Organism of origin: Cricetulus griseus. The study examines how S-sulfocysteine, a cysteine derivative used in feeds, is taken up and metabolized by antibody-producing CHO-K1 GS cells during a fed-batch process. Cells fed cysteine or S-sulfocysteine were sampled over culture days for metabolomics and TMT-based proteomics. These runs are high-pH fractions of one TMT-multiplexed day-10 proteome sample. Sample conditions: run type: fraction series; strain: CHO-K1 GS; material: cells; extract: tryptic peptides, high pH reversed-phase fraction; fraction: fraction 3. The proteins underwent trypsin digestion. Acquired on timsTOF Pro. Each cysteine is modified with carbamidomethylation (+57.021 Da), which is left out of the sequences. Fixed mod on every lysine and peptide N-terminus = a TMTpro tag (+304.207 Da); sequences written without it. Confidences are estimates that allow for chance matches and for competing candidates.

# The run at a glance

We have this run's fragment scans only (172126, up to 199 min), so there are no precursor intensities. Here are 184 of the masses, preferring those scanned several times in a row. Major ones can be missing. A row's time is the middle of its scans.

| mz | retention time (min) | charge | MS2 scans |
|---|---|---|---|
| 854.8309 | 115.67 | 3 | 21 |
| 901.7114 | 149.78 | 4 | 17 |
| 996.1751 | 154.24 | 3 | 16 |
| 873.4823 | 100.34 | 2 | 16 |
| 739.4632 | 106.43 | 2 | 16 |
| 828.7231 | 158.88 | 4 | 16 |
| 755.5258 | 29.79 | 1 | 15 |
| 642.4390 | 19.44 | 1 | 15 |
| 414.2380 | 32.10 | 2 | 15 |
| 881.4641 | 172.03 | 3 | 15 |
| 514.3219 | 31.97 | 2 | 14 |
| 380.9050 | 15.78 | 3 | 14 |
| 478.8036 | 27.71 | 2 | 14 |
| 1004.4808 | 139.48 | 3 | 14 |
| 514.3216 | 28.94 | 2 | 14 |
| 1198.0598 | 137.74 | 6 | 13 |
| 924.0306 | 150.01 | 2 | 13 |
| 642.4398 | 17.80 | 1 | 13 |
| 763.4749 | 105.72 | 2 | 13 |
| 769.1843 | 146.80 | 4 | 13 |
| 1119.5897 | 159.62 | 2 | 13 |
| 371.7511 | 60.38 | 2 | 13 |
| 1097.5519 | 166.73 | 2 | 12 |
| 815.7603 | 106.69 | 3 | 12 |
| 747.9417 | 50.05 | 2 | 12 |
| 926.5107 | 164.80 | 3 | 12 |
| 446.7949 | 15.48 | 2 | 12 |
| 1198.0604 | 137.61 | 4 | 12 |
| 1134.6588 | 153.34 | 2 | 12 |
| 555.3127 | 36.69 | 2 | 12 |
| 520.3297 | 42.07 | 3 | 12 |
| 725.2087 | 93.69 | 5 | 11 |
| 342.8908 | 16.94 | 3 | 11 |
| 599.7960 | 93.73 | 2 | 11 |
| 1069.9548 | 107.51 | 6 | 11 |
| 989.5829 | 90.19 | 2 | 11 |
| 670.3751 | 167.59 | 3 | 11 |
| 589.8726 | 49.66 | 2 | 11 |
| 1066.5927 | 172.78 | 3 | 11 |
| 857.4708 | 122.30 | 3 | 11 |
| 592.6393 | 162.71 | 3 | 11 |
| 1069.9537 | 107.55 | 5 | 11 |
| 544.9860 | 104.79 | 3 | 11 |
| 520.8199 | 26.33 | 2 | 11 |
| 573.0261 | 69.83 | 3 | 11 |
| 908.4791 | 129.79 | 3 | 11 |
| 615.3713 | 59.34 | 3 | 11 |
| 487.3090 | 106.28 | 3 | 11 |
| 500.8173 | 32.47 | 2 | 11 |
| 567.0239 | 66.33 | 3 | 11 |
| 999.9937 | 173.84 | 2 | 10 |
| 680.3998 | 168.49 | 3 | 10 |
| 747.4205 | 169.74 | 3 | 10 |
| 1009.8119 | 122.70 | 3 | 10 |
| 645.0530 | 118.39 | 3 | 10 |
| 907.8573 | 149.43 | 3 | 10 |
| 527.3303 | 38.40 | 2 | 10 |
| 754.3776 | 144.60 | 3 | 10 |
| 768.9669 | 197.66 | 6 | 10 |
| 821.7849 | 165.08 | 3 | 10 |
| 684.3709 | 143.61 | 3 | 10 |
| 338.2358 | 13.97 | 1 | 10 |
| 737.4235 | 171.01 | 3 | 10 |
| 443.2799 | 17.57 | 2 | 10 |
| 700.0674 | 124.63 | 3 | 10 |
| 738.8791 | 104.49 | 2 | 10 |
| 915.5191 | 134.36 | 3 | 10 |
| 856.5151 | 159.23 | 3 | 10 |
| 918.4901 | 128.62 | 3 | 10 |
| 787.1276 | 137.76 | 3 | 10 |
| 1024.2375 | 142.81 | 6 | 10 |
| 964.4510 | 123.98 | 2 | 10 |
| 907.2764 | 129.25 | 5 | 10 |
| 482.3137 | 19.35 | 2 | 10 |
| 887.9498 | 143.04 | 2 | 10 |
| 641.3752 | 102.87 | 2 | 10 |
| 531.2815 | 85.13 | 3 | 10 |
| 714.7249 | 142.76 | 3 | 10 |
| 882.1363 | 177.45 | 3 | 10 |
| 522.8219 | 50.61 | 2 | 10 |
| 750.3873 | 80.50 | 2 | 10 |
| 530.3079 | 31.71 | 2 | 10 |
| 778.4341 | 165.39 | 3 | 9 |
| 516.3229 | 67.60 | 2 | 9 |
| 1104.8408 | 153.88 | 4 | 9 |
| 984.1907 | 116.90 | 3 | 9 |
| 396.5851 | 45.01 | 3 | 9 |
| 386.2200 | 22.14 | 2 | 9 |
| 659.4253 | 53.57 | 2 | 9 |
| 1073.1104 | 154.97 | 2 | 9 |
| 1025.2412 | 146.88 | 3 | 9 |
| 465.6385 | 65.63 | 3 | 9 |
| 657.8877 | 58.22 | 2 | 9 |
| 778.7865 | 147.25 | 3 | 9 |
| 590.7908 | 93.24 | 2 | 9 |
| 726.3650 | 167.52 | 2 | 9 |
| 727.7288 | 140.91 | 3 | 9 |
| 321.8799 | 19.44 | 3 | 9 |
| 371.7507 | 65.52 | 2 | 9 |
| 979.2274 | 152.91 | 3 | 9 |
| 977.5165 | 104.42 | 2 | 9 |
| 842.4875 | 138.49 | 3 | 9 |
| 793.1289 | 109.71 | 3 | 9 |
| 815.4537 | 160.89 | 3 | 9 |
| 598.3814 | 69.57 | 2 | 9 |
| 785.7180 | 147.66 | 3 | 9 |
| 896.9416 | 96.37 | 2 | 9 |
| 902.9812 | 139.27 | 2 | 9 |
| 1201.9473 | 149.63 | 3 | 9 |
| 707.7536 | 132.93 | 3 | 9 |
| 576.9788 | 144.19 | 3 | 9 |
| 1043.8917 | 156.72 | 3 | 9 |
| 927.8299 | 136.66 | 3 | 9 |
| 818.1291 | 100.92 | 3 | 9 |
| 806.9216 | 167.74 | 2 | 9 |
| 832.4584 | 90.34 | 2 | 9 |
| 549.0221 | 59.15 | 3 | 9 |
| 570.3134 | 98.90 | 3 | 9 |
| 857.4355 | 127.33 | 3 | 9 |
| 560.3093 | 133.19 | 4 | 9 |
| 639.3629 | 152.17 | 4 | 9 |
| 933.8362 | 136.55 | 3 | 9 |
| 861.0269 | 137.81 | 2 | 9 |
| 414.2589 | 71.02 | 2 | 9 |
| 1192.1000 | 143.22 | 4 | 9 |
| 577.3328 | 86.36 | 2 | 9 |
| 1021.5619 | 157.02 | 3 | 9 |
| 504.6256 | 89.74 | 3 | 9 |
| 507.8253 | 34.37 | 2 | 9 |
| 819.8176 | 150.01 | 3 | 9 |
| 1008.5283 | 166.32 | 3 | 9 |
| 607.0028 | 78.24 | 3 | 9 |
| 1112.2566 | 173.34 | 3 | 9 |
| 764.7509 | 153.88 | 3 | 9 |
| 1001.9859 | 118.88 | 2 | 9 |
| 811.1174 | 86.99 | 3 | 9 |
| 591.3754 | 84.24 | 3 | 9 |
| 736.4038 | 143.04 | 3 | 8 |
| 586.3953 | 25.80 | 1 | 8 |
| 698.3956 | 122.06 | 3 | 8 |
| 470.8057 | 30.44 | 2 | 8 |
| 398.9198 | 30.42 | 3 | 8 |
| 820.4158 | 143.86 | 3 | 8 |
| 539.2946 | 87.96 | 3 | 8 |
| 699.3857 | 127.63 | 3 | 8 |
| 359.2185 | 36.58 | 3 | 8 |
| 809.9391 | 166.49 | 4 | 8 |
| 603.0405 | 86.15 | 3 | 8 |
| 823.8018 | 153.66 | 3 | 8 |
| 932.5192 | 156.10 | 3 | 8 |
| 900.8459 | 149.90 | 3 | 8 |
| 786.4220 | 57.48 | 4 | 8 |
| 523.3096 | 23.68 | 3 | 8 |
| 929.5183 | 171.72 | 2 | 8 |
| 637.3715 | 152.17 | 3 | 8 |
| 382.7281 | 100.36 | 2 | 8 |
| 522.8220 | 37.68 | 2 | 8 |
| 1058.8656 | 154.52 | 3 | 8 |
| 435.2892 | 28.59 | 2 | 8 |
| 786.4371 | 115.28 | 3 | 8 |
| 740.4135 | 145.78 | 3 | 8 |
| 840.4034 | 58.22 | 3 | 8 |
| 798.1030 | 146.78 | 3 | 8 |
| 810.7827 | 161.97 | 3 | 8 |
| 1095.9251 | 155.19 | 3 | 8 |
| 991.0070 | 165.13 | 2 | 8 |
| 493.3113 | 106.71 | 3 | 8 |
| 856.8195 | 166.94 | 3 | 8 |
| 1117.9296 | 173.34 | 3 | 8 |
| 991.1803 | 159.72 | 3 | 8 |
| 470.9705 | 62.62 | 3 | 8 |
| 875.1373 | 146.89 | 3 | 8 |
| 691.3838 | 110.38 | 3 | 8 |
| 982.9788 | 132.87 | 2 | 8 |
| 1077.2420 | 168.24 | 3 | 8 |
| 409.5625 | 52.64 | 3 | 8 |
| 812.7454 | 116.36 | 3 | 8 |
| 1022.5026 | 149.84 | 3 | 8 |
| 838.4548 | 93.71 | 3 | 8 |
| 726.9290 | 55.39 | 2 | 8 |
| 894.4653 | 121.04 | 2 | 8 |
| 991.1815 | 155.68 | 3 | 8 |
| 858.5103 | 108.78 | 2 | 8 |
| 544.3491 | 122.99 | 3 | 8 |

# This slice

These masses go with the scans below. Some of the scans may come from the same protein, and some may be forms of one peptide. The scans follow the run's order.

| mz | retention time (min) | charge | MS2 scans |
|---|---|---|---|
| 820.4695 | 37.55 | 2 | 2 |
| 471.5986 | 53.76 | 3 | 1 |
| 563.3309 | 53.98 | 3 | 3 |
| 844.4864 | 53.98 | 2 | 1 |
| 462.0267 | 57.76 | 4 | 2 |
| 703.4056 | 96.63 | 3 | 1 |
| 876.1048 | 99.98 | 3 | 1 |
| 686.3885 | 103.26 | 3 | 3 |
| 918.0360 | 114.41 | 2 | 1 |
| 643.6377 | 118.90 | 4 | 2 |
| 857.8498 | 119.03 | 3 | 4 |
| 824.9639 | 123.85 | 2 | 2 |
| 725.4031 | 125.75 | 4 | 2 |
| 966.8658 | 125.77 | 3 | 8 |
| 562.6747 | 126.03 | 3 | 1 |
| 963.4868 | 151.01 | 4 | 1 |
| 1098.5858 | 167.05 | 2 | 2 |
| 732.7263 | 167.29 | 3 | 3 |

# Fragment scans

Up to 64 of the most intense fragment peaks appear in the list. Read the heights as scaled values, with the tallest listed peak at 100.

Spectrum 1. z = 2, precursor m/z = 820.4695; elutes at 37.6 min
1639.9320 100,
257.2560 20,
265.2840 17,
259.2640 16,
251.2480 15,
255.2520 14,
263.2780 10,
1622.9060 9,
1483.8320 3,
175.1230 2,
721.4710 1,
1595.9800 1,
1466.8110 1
Interpreted peaks: [(721.47, "y3 +KNR"), (1639.93, "prec")]
Suggested sequence: VTANNDKNR
Est. probability: 60%

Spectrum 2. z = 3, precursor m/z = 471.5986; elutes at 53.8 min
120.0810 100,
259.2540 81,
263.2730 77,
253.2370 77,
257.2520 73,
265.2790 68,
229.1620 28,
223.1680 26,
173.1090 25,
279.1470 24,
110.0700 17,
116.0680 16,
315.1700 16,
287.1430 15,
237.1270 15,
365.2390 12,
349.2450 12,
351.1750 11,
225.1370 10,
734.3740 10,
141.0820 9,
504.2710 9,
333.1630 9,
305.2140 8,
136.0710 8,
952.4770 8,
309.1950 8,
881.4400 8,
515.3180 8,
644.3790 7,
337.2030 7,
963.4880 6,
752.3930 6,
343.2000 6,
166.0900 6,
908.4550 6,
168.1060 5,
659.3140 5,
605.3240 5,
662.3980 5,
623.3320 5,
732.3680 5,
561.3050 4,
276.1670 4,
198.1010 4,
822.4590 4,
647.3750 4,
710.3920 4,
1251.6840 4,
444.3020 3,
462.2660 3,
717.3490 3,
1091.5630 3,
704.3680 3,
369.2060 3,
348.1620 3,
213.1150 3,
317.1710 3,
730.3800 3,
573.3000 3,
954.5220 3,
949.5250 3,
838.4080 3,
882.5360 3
Interpreted peaks: [(276.17, "y2 +TR"), (504.27, "y4 +VE"), (605.32, "y5 +T"), (752.39, "y6 +F"), (881.44, "y7 +E"), (952.48, "y8 +A"), (734.37, "y6-H2O"), (515.32, "b2-NH3"), (644.38, "b3-NH3"), (120.08, "F immonium"), (305.21, "tag ion")]
Suggested sequence: RAEFTVETR
Est. probability: 99%

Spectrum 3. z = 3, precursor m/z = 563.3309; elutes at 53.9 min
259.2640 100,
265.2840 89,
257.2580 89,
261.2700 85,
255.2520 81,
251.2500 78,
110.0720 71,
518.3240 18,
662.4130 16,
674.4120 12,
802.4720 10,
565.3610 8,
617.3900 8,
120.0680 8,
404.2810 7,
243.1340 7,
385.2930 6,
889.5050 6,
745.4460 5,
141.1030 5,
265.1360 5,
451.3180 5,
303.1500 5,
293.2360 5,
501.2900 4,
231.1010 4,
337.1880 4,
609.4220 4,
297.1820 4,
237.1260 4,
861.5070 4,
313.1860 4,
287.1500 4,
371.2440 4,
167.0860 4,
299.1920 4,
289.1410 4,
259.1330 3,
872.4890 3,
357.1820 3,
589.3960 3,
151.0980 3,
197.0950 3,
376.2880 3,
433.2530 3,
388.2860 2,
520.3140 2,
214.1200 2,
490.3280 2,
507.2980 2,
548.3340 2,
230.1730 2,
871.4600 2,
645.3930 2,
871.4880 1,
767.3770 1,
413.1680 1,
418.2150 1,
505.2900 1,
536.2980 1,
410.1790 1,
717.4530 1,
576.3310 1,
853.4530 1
Interpreted peaks: [(451.32, "y1 +K"), (565.36, "y2 +N"), (662.41, "y3 +P"), (536.30, "y8 2+"), (404.28, "b1 +V"), (518.32, "b2 +N"), (617.39, "b3 +V"), (674.41, "b4 +G"), (745.45, "b5 +A"), (802.47, "b6 +G"), (889.51, "b7 +S"), (548.33, "y2-NH3"), (645.39, "y3-NH3"), (871.49, "b7-H2O"), (376.29, "a1"), (490.33, "a2"), (589.40, "a3"), (717.45, "a5"), (861.51, "a7"), (110.07, "H immonium")]
Suggested sequence: VNVGAGSHPNK
Est. probability: 99%

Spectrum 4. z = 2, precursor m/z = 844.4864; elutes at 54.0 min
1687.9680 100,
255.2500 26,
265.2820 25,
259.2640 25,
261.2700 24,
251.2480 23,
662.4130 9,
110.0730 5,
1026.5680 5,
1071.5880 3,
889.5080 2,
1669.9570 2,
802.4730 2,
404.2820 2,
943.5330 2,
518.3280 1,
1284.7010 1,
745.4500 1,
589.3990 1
The same neutral mass as scan 3, at another charge and at about the same time. Recurring here: that scan's b1, b2, b5, b6, b7 and y3.
Interpreted peaks: [(662.41, "y3 +PNK"), (943.53, "y6 +GSH"), (1071.59, "y8 +GA"), (1284.70, "y10 +NV"), (404.28, "b1 +V"), (518.33, "b2 +N"), (745.45, "b5 +VGA"), (802.47, "b6 +G"), (889.51, "b7 +S"), (1026.57, "b8 +H"), (589.40, "a3"), (1687.97, "prec"), (110.07, "H immonium")]
Suggested sequence: VNVGAGSHPNK
Est. probability: 90%

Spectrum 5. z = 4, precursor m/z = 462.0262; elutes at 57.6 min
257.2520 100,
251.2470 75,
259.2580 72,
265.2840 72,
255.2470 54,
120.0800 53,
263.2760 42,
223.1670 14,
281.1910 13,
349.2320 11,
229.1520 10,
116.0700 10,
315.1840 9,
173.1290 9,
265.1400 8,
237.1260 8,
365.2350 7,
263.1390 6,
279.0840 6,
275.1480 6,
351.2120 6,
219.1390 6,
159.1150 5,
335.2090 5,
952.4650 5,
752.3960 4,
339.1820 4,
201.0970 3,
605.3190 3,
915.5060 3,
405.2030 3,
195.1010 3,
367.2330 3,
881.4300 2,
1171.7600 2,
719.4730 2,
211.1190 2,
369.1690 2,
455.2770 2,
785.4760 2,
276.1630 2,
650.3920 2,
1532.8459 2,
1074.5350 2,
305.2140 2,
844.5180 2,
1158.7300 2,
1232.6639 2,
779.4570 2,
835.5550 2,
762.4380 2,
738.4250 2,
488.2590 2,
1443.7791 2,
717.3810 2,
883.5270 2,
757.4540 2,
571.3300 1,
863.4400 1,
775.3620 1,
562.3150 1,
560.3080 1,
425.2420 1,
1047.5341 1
Compared with scan 2, the neutral mass is about 432.30 Da heavier. Recurring here: scan 2's y2, y5, y6, y7 and y8.
Interpreted peaks: [(276.16, "y2 +TR"), (405.20, "y3 +E"), (605.32, "y5 +TV"), (752.40, "y6 +F"), (881.43, "y7 +E"), (952.47, "y8 +A"), (365.24, "b4 3+"), (785.48, "b8 2+"), (863.44, "y7-H2O"), (120.08, "F immonium"), (305.21, "tag ion")]
Suggested sequence: KRAEFTVETR
Est. probability: 90%

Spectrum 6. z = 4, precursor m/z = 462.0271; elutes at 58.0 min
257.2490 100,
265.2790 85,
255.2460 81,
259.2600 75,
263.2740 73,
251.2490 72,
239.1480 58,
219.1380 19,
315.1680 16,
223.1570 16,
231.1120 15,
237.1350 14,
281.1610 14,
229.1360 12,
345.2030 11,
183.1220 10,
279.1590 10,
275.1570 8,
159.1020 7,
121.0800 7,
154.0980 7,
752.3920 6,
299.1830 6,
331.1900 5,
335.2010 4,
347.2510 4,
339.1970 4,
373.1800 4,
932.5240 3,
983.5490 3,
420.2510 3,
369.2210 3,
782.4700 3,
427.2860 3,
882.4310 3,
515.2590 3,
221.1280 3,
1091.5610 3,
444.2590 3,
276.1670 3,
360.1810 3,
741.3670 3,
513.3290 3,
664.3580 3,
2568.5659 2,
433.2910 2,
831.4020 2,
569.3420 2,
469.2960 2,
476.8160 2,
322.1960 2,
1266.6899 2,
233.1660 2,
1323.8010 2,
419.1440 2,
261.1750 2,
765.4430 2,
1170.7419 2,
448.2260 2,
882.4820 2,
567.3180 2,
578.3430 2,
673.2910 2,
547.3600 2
Interpreted peaks: [(276.17, "y2 +TR"), (752.39, "y6"), (547.36, "b4 2+"), (1091.56, "y9-NH3"), (1323.80, "b6-H2O")]
Suggested sequence: KRAEFTVETR
Est. probability: 60%

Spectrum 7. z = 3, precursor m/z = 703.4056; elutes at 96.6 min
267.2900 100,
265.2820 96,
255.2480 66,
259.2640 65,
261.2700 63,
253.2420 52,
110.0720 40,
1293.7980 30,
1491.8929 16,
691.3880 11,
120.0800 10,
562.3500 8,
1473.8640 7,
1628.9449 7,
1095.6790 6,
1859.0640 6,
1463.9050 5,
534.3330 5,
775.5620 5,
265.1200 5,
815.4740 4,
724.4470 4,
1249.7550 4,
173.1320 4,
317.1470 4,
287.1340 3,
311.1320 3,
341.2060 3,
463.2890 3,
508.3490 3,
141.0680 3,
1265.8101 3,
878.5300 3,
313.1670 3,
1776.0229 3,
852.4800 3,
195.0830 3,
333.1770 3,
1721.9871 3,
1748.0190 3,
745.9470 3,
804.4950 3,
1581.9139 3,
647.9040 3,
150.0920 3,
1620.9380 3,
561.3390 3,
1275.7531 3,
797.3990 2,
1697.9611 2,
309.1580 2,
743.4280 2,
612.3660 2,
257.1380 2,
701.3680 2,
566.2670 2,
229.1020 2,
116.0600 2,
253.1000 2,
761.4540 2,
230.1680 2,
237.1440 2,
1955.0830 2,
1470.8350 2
Interpreted peaks: [(333.18, "y3 +TVN"), (309.16, "y5 2+ +HF"), (463.29, "b2 +TG"), (562.35, "b3 +V"), (691.39, "b4 +E"), (1293.80, "b7 +LGK"), (1491.89, "b9 +PT"), (1628.94, "b10 +H"), (1776.02, "b11 +F"), (797.40, "y7-H2O"), (1473.86, "b9-H2O"), (1859.06, "b12-H2O"), (1265.81, "a7"), (1463.91, "a9"), (1748.02, "a11"), (110.07, "H immonium"), (120.08, "F immonium")]
Suggested sequence: TGVELGKPTHFTVN
Est. probability: 98%

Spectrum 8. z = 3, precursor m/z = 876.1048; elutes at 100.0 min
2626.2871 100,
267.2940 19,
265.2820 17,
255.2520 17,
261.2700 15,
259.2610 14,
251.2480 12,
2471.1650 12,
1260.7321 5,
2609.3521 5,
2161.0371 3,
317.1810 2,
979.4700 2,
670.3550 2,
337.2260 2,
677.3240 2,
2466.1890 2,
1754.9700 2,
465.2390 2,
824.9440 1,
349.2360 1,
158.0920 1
Interpreted peaks: [(670.36, "y6"), (1260.73, "y9 +ASK"), (824.94, "y12 2+ +SWD"), (465.24, "b1 +C"), (677.32, "b3 +PD"), (158.09, "y1-NH3"), (2626.29, "prec")]
Suggested sequence: CPDWDSWDASKPVNNAR
Est. probability: 90%

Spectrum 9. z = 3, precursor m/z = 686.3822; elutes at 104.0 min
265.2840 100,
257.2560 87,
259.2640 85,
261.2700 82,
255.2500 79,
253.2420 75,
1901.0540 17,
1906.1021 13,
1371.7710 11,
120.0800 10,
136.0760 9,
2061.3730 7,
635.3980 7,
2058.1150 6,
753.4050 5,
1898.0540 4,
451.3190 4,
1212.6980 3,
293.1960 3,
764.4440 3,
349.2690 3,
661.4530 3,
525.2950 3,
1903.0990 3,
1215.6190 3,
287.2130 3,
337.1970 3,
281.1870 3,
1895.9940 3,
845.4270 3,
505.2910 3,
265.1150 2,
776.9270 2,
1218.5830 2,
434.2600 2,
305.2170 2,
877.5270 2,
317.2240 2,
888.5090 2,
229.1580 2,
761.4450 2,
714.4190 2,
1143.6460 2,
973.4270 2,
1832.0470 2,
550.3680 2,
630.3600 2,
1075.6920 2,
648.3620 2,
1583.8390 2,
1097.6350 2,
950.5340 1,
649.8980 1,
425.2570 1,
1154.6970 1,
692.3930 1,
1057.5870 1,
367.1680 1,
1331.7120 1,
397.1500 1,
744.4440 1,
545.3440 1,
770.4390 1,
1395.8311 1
Interpreted peaks: [(451.32, "y1 +K"), (1212.70, "y7"), (776.93, "y10 2+ +PQD"), (434.26, "b1 +E"), (505.29, "b2 +A"), (845.43, "b5 +PQD"), (120.08, "F immonium")]
Suggested sequence: EAPQDFFPDRVK
Est. probability: 90%

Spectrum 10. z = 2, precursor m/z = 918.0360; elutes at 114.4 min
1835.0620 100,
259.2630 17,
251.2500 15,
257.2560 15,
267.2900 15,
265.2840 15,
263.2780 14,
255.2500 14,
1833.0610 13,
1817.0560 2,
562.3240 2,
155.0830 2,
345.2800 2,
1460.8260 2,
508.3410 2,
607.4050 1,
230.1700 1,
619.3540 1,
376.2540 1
Interpreted peaks: [(508.34, "y2 +GK"), (607.41, "y3 +V"), (376.25, "b1 +A"), (562.32, "b2 +W"), (619.35, "b3 +G"), (1835.06, "prec")]
Suggested sequence: AWGPGLEGGVVGK
Est. probability: 90%

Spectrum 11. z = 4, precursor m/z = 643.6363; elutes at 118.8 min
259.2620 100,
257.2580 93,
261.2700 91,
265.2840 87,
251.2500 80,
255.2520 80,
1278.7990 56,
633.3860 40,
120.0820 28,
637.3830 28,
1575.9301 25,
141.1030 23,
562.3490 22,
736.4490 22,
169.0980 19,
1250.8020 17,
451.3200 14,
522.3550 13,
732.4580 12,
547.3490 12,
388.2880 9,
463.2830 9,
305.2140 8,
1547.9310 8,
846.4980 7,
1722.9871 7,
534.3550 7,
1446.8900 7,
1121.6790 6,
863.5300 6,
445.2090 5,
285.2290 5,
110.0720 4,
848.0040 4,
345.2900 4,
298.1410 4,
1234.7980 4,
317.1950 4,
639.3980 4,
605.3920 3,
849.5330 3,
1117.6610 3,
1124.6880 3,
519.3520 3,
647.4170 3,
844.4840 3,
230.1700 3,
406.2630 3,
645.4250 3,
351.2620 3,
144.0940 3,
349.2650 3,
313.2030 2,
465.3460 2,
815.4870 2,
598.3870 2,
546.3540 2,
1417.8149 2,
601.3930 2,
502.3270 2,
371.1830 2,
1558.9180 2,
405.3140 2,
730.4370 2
Interpreted peaks: [(451.32, "y1 +K"), (522.36, "y2 +A"), (637.38, "y3 +D"), (736.45, "y4 +V"), (849.53, "y5 +I"), (863.53, "y10 2+"), (406.26, "b1 +T"), (463.28, "b2 +G"), (562.35, "b3 +V"), (633.39, "b4 +A"), (732.46, "b5 +V"), (846.50, "b6 +N"), (1278.80, "b7 +K"), (1446.89, "b9 +PA"), (1575.93, "b10 +E"), (1722.99, "b11 +F"), (1558.92, "b10-NH3"), (534.36, "a3"), (605.39, "a4"), (1250.80, "a7"), (1547.93, "a10"), (298.14, "internal PAE"), (445.21, "internal PAEF"), (601.39, "internal KPA"), (730.44, "internal KPAE"), (120.08, "F immonium"), (305.21, "tag ion")]
Suggested sequence: TGVAVNKPAEFIVDAK
Est. probability: 99%

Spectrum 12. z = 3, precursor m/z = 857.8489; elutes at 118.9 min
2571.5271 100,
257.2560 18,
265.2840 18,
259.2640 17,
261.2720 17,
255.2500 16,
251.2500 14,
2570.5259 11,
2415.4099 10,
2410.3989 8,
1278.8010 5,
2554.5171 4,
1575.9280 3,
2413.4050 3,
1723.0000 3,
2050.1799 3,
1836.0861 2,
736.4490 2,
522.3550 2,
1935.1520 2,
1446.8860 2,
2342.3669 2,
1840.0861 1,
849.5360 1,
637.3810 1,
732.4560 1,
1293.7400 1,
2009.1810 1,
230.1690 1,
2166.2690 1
The same neutral mass as scan 11, at another charge and at about the same time. The peaks in common include that scan's b7, b9, b10, b11, y2, y3, y4 and y5.
Interpreted peaks: [(522.36, "y2 +AK"), (637.38, "y3 +D"), (736.45, "y4 +V"), (849.54, "y5 +I"), (1293.74, "y9"), (1840.09, "y11 +NK"), (2166.27, "y15"), (732.46, "b5"), (1278.80, "b7 +NK"), (1446.89, "b9 +PA"), (1575.93, "b10 +E"), (1723.00, "b11 +F"), (1836.09, "b12 +I"), (1935.15, "b13 +V"), (2050.18, "b14 +D"), (2571.53, "prec")]
Suggested sequence: TGVAVNKPAEFIVDAK
Est. probability: 90%

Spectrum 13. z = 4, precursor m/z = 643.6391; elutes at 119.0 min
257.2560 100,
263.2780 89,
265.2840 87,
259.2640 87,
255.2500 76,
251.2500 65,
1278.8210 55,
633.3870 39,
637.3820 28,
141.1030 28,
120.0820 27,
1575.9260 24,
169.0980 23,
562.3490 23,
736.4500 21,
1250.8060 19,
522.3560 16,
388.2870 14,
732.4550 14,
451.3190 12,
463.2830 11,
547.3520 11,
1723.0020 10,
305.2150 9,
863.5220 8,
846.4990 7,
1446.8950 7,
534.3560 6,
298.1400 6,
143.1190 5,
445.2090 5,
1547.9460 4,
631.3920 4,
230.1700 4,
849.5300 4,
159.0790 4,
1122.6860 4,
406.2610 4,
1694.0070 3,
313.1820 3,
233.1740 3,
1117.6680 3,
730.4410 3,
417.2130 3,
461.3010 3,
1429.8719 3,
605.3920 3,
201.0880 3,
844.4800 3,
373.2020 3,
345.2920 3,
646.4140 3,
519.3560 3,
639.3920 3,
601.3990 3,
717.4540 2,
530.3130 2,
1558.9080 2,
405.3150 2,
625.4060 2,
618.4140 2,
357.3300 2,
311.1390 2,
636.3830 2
Same neutral mass as scan 12, in a different charge state and at about the same time. Recurring here: scan 12's b5, b9, b10, b11, y2, y3, y4 and y5.
Interpreted peaks: [(451.32, "y1 +K"), (522.36, "y2 +A"), (637.38, "y3 +D"), (736.45, "y4 +V"), (849.53, "y5 +I"), (863.52, "y10 2+"), (406.26, "b1 +T"), (463.28, "b2 +G"), (562.35, "b3 +V"), (633.39, "b4 +A"), (732.46, "b5 +V"), (846.50, "b6 +N"), (1446.90, "b9 +KPA"), (1575.93, "b10 +E"), (1723.00, "b11 +F"), (631.39, "b7-NH3 2+"), (1429.87, "b9-NH3"), (1558.91, "b10-NH3"), (534.36, "a3"), (605.39, "a4"), (1547.95, "a10"), (298.14, "internal PAE"), (445.21, "internal PAEF"), (601.40, "internal KPA"), (717.45, "internal AVNK"), (730.44, "internal KPAE"), (120.08, "F immonium"), (305.22, "tag ion")]
Suggested sequence: TGVAVNKPAEFIVDAK
Est. probability: 99%

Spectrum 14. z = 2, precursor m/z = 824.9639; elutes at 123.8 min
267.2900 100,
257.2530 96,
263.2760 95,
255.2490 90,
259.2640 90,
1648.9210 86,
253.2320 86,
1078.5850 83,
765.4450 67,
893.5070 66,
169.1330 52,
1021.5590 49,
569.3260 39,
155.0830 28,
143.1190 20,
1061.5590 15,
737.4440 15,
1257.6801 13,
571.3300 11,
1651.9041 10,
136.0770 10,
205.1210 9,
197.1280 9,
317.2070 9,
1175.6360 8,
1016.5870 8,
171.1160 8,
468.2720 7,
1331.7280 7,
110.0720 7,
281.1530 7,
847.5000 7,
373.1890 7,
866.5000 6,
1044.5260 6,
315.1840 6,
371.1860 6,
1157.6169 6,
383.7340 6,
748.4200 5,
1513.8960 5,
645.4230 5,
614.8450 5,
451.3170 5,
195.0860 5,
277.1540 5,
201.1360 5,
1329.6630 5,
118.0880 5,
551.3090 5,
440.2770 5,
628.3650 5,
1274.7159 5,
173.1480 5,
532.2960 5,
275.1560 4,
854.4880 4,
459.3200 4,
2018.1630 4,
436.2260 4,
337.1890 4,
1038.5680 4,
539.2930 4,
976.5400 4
Interpreted peaks: [(118.09, "y1 +V"), (205.12, "y2 +S"), (628.37, "y7"), (468.27, "b1 +Y"), (569.33, "b2 +T"), (765.45, "b4 +PV"), (893.51, "b5 +Q"), (1021.56, "b6 +Q"), (1078.59, "b7 +G"), (1175.64, "b8 +P"), (1274.72, "b9 +V"), (1331.73, "b10 +G"), (551.31, "b2-H2O"), (1061.56, "b7-NH3"), (1157.62, "b8-H2O"), (1257.68, "b9-NH3"), (440.28, "a1"), (1648.92, "prec"), (136.08, "Y immonium")]
Suggested sequence: YTPVQQGPVGISV
Est. probability: 99%

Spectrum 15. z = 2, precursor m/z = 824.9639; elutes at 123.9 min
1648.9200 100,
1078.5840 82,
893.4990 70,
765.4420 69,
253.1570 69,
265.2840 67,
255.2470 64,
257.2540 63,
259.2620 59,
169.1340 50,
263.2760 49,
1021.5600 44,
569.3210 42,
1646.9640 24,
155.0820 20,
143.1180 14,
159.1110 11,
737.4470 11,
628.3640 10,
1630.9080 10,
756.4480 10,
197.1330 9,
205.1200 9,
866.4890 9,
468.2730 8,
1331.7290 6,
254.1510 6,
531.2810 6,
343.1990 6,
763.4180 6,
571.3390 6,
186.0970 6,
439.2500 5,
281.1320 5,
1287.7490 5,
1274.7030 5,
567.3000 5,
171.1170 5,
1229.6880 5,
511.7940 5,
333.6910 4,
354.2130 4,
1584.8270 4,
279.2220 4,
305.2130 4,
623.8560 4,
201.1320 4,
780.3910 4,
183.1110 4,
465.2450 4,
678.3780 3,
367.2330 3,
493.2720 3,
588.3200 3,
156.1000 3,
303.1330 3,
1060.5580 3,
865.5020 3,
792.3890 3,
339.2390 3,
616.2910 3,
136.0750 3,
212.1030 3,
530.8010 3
The same precursor as scan 14 and at about the same time. The peaks in common include that scan's b4, b5, b6, b7, b9, b10, y2 and y7.
Interpreted peaks: [(205.12, "y2 +SV"), (571.34, "y6"), (628.36, "y7 +G"), (468.27, "b1 +Y"), (569.32, "b2 +T"), (765.44, "b4 +PV"), (893.50, "b5 +Q"), (1021.56, "b6 +Q"), (1078.58, "b7 +G"), (1274.70, "b9 +PV"), (1331.73, "b10 +G"), (1060.56, "b7-H2O"), (737.45, "a4"), (865.50, "a5"), (1648.92, "prec"), (254.15, "internal GPV"), (367.23, "internal PVGI"), (136.08, "Y immonium"), (305.21, "tag ion")]
Suggested sequence: YTPVQQGPVGISV
Est. probability: 99%

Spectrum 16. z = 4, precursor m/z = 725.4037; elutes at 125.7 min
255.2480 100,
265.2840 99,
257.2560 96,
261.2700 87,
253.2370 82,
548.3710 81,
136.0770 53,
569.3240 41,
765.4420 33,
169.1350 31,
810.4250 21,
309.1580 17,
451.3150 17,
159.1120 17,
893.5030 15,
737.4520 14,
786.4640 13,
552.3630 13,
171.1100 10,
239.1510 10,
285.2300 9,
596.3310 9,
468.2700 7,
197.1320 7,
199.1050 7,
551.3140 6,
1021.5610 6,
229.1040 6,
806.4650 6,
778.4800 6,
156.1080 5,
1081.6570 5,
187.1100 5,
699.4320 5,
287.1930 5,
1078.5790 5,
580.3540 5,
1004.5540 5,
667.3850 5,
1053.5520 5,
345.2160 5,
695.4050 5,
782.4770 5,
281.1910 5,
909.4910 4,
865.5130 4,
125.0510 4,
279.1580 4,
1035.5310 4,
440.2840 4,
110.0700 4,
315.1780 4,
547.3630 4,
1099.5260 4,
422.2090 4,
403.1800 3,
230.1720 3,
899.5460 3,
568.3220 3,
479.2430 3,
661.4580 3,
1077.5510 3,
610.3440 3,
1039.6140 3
Relative to scan 14, this peptide measures about 1249.67 Da heavier. Recurring here: scan 14's b1, b2, b4, b5, b6 and b7.
Interpreted peaks: [(451.32, "y1 +K"), (548.37, "y2 +P"), (661.46, "y3 +I"), (1004.55, "y7"), (468.27, "b1 +Y"), (569.32, "b2 +T"), (765.44, "b4 +PV"), (893.50, "b5 +Q"), (1021.56, "b6 +Q"), (1078.58, "b7 +G"), (551.31, "b2-H2O"), (440.28, "a1"), (737.45, "a4"), (136.08, "Y immonium")]
Suggested sequence: YTPVQQGPVGISVTYGGDNIPK
Est. probability: 90%

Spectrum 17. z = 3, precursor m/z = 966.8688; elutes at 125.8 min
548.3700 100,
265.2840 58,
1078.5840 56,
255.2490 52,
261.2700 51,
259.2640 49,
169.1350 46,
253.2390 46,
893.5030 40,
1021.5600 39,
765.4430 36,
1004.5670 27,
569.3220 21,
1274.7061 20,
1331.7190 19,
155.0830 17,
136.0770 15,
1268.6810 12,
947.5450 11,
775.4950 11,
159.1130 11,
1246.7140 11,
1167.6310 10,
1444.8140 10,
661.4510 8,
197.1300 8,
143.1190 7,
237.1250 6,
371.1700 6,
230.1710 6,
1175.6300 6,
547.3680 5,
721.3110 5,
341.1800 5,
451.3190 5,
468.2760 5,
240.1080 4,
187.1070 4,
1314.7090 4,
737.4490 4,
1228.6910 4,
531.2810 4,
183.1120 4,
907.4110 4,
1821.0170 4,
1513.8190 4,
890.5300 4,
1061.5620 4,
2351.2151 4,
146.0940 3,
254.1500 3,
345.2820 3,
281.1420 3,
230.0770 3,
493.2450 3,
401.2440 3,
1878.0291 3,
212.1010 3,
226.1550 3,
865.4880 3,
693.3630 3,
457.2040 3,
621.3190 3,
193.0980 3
The same neutral mass as scan 16, at another charge and at about the same time. Recurring here: scan 16's b4, b5, b6, b7, y1, y2, y3 and y7.
Interpreted peaks: [(451.32, "y1 +K"), (548.37, "y2 +P"), (661.45, "y3 +I"), (775.50, "y4 +N"), (890.53, "y5 +D"), (947.55, "y6 +G"), (1004.57, "y7 +G"), (1167.63, "y8 +Y"), (1268.68, "y9 +T"), (1821.02, "y15"), (1878.03, "y16 +G"), (468.28, "b1 +Y"), (569.32, "b2 +T"), (765.44, "b4 +PV"), (893.50, "b5 +Q"), (1021.56, "b6 +Q"), (1078.58, "b7 +G"), (1175.63, "b8 +P"), (1274.71, "b9 +V"), (1331.72, "b10 +G"), (1444.81, "b11 +I"), (2351.22, "b20"), (1061.56, "b7-NH3"), (1314.71, "b10-NH3"), (1513.82, "b12-H2O"), (737.45, "a4"), (1246.71, "a9"), (155.08, "internal GP"), (159.11, "internal SV-CO"), (169.14, "internal PV-CO"), (187.11, "internal SV"), (197.13, "internal PV"), (230.08, "internal DN"), (254.15, "internal GPV"), (136.08, "Y immonium")]
Suggested sequence: YTPVQQGPVGISVTYGGDNIPK
Est. probability: 99%

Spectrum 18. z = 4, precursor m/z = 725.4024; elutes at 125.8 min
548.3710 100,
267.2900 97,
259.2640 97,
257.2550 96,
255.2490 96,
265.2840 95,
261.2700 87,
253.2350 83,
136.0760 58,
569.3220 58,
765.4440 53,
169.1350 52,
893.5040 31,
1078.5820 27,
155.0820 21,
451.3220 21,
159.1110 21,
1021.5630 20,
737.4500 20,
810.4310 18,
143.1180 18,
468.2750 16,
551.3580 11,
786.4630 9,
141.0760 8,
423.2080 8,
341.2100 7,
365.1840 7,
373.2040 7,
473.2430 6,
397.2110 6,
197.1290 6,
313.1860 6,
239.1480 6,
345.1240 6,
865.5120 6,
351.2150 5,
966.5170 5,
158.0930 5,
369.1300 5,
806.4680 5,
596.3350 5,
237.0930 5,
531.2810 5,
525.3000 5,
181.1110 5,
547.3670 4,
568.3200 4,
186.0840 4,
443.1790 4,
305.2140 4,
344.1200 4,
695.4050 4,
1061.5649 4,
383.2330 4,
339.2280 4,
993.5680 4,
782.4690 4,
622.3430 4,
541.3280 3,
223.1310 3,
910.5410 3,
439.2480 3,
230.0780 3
The same neutral mass as scan 17, in a different charge state and at about the same time. Shared peaks include scan 17's b1, b2, b4, b5, b6, b7, y1 and y2.
Interpreted peaks: [(451.32, "y1 +K"), (548.37, "y2 +P"), (468.28, "b1 +Y"), (569.32, "b2 +T"), (765.44, "b4 +PV"), (893.50, "b5 +Q"), (1021.56, "b6 +Q"), (1078.58, "b7 +G"), (1061.56, "b7-NH3"), (541.33, "a2"), (737.45, "a4"), (865.51, "a5"), (993.57, "a6"), (230.08, "internal GGD"), (344.12, "internal GGDN"), (136.08, "Y immonium"), (305.21, "tag ion")]
Suggested sequence: YTPVQQGPVGISVTYGGDNIPK
Est. probability: 90%

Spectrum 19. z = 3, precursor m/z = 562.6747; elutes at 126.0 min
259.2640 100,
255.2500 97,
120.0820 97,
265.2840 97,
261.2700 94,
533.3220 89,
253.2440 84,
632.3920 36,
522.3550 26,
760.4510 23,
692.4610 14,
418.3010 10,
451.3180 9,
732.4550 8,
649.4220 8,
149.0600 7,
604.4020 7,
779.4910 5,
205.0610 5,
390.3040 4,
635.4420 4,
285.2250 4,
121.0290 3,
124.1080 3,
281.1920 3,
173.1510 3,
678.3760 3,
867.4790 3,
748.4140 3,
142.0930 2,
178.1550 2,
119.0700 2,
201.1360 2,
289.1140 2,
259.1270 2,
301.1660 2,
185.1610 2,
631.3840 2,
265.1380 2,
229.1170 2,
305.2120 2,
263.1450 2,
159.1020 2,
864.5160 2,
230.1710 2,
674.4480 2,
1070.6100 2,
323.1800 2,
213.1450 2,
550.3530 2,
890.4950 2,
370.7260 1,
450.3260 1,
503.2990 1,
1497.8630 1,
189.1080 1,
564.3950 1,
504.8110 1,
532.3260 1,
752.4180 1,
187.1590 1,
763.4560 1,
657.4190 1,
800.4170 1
Interpreted peaks: [(451.32, "y1 +K"), (522.36, "y2 +A"), (635.44, "y3 +L"), (692.46, "y4 +G"), (779.49, "y5 +S"), (418.30, "b1 +L"), (533.32, "b2 +D"), (632.39, "b3 +V"), (760.45, "b4 +Q"), (674.45, "y4-H2O"), (890.50, "b5-NH3"), (390.30, "a1"), (604.40, "a3"), (732.46, "a4"), (120.08, "F immonium"), (305.21, "tag ion")]
Suggested sequence: LDVQFSGLAK
Est. probability: 99%

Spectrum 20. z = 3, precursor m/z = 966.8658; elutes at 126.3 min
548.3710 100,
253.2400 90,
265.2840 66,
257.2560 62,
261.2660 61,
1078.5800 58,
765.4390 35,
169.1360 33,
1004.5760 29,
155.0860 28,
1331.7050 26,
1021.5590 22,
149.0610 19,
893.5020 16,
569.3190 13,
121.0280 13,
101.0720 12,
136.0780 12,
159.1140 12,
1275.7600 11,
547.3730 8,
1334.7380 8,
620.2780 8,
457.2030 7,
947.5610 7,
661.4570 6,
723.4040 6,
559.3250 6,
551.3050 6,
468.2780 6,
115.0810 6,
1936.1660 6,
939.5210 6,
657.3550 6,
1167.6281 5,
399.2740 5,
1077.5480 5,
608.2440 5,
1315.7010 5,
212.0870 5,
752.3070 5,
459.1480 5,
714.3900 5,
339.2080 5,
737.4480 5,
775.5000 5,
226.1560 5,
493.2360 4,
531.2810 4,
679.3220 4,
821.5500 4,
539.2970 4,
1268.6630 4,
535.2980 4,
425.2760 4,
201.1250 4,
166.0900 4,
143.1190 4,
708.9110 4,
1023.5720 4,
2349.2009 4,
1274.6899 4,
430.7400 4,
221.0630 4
The same neutral mass as scan 18, at another charge and at about the same time. Shared peaks include scan 18's b1, b2, b4, b5, b6, b7 and y2.
Interpreted peaks: [(548.37, "y2 +PK"), (661.46, "y3 +I"), (775.50, "y4 +N"), (947.56, "y6 +GD"), (1004.58, "y7 +G"), (1167.63, "y8 +Y"), (1268.66, "y9 +T"), (939.52, "y16 2+"), (468.28, "b1 +Y"), (569.32, "b2 +T"), (765.44, "b4 +PV"), (893.50, "b5 +Q"), (1021.56, "b6 +Q"), (1078.58, "b7 +G"), (1274.69, "b9 +PV"), (1331.71, "b10 +G"), (551.31, "b2-H2O"), (737.45, "a4"), (101.07, "Q immonium"), (136.08, "Y immonium")]
Suggested sequence: YTPVQQGPVGISVTYGGDNIPK
Est. probability: 99%

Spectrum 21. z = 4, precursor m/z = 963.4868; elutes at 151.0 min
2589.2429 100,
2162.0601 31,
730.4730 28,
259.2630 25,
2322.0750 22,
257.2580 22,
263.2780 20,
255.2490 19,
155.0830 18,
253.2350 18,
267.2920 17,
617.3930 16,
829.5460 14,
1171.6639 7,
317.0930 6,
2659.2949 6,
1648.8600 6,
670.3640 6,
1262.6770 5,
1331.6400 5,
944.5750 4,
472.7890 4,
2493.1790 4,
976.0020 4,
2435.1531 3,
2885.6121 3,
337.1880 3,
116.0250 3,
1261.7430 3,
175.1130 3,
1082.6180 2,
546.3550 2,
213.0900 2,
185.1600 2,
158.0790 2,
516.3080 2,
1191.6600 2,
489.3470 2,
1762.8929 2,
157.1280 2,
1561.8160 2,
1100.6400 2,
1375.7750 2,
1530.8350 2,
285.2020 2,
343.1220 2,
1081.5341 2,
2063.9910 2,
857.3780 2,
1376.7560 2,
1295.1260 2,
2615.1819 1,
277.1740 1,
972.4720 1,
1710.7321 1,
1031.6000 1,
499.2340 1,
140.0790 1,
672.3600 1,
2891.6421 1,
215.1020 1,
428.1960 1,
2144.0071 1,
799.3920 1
Interpreted peaks: [(670.36, "y6"), (1375.78, "y10"), (1561.82, "y11 +W"), (1648.86, "y12 +S"), (2162.06, "y16"), (1081.53, "y16 2+"), (2322.08, "y17 +C"), (2435.15, "y18 +L"), (2589.24, "y20 +PG"), (1295.13, "y20 2+"), (546.36, "b3 +ALG"), (617.39, "b4 +A"), (730.47, "b5 +L"), (829.55, "b6 +V"), (944.58, "b7 +D"), (1031.60, "b8 +S"), (1191.66, "b9 +C"), (1262.68, "b10 +A"), (1171.66, "y8-H2O"), (2144.01, "y16-H2O"), (155.08, "internal PG"), (215.10, "internal VD"), (428.20, "internal PGLC")]
Suggested sequence: ALGALVDSCAPGLCPDWDSWDASKPVNNAR
Est. probability: 99%

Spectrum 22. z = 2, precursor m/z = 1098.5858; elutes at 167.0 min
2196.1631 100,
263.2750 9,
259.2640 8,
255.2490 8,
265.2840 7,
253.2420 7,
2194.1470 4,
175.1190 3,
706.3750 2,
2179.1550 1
Interpreted peaks: [(175.12, "y1 +R"), (2196.16, "prec")]
Suggested sequence: QMQLENVSVALEFLDR
Est. probability: 60%

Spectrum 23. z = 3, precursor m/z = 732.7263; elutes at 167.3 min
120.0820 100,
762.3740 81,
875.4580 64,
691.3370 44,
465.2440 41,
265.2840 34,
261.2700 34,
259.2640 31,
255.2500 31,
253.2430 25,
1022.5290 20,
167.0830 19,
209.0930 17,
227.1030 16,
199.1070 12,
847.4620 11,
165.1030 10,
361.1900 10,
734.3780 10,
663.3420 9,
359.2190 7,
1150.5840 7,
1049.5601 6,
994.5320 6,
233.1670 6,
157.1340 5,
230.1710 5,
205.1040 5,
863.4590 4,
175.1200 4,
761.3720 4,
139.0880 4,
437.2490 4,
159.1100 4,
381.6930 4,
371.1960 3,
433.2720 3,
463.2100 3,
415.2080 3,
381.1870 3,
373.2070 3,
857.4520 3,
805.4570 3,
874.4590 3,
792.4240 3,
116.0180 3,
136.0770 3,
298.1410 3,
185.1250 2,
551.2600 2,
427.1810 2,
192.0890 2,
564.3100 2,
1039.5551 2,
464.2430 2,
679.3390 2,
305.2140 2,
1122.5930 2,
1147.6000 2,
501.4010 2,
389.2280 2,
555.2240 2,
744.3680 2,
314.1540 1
Interpreted peaks: [(175.12, "y1 +R"), (679.34, "y5"), (792.42, "y6 +L"), (863.46, "y7 +A"), (1049.56, "y9 +SV"), (433.27, "b1 +Q"), (564.31, "b2 +M"), (805.46, "b4 +QL"), (1147.60, "b7 +ENV"), (120.08, "F immonium"), (305.21, "tag ion")]
Suggested sequence: QMQLENVSVALEFLDR
Est. probability: 99%

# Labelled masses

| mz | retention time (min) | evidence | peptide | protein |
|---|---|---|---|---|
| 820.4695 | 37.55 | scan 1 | VTANNDKNR (uncertain) | Flna, if the peptide is right |
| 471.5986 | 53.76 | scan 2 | RAEFTVETR | Flna |
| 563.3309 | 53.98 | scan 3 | VNVGAGSHPNK | Flna |
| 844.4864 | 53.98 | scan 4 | VNVGAGSHPNK | Flna |
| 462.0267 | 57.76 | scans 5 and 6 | KRAEFTVETR | Flna |
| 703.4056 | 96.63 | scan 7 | TGVELGKPTHFTVN | Flna |
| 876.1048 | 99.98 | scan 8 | CPDWDSWDASKPVNNAR | Flna |
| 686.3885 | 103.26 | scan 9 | EAPQDFFPDRVK | Flna |
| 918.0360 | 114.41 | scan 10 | AWGPGLEGGVVGK | Flna |
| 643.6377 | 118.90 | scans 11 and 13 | TGVAVNKPAEFIVDAK | Flna |
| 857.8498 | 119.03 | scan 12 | TGVAVNKPAEFIVDAK | Flna |
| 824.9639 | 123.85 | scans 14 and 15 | YTPVQQGPVGISV | Flna |
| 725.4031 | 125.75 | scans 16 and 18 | YTPVQQGPVGISVTYGGDNIPK | Flna |
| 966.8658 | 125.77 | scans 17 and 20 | YTPVQQGPVGISVTYGGDNIPK | Flna |
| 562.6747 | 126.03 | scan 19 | LDVQFSGLAK | Flna |
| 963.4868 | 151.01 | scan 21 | ALGALVDSCAPGLCPDWDSWDASKPVNNAR | Flna |
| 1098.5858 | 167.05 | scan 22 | QMQLENVSVALEFLDR (uncertain) | Flna, if the peptide is right |
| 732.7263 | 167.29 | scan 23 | QMQLENVSVALEFLDR | Flna |

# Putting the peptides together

- Scans 2, 3, 4, 5, 7, 8, 9, 10, 11, 12, 13, 14, 15, 16, 17, 18, 19, 20, 21 and 23: 13 peptides of Filamin, alpha (Flna, A0A8C2LZW1). These scans cover residues 101-116, 197-226, 300-309, 581-593, 665-676, 685-700, 761-771, 885-898, 907-916 and 937-958 of its 2647 residues. Scans 1, 6 and 22 may belong here too.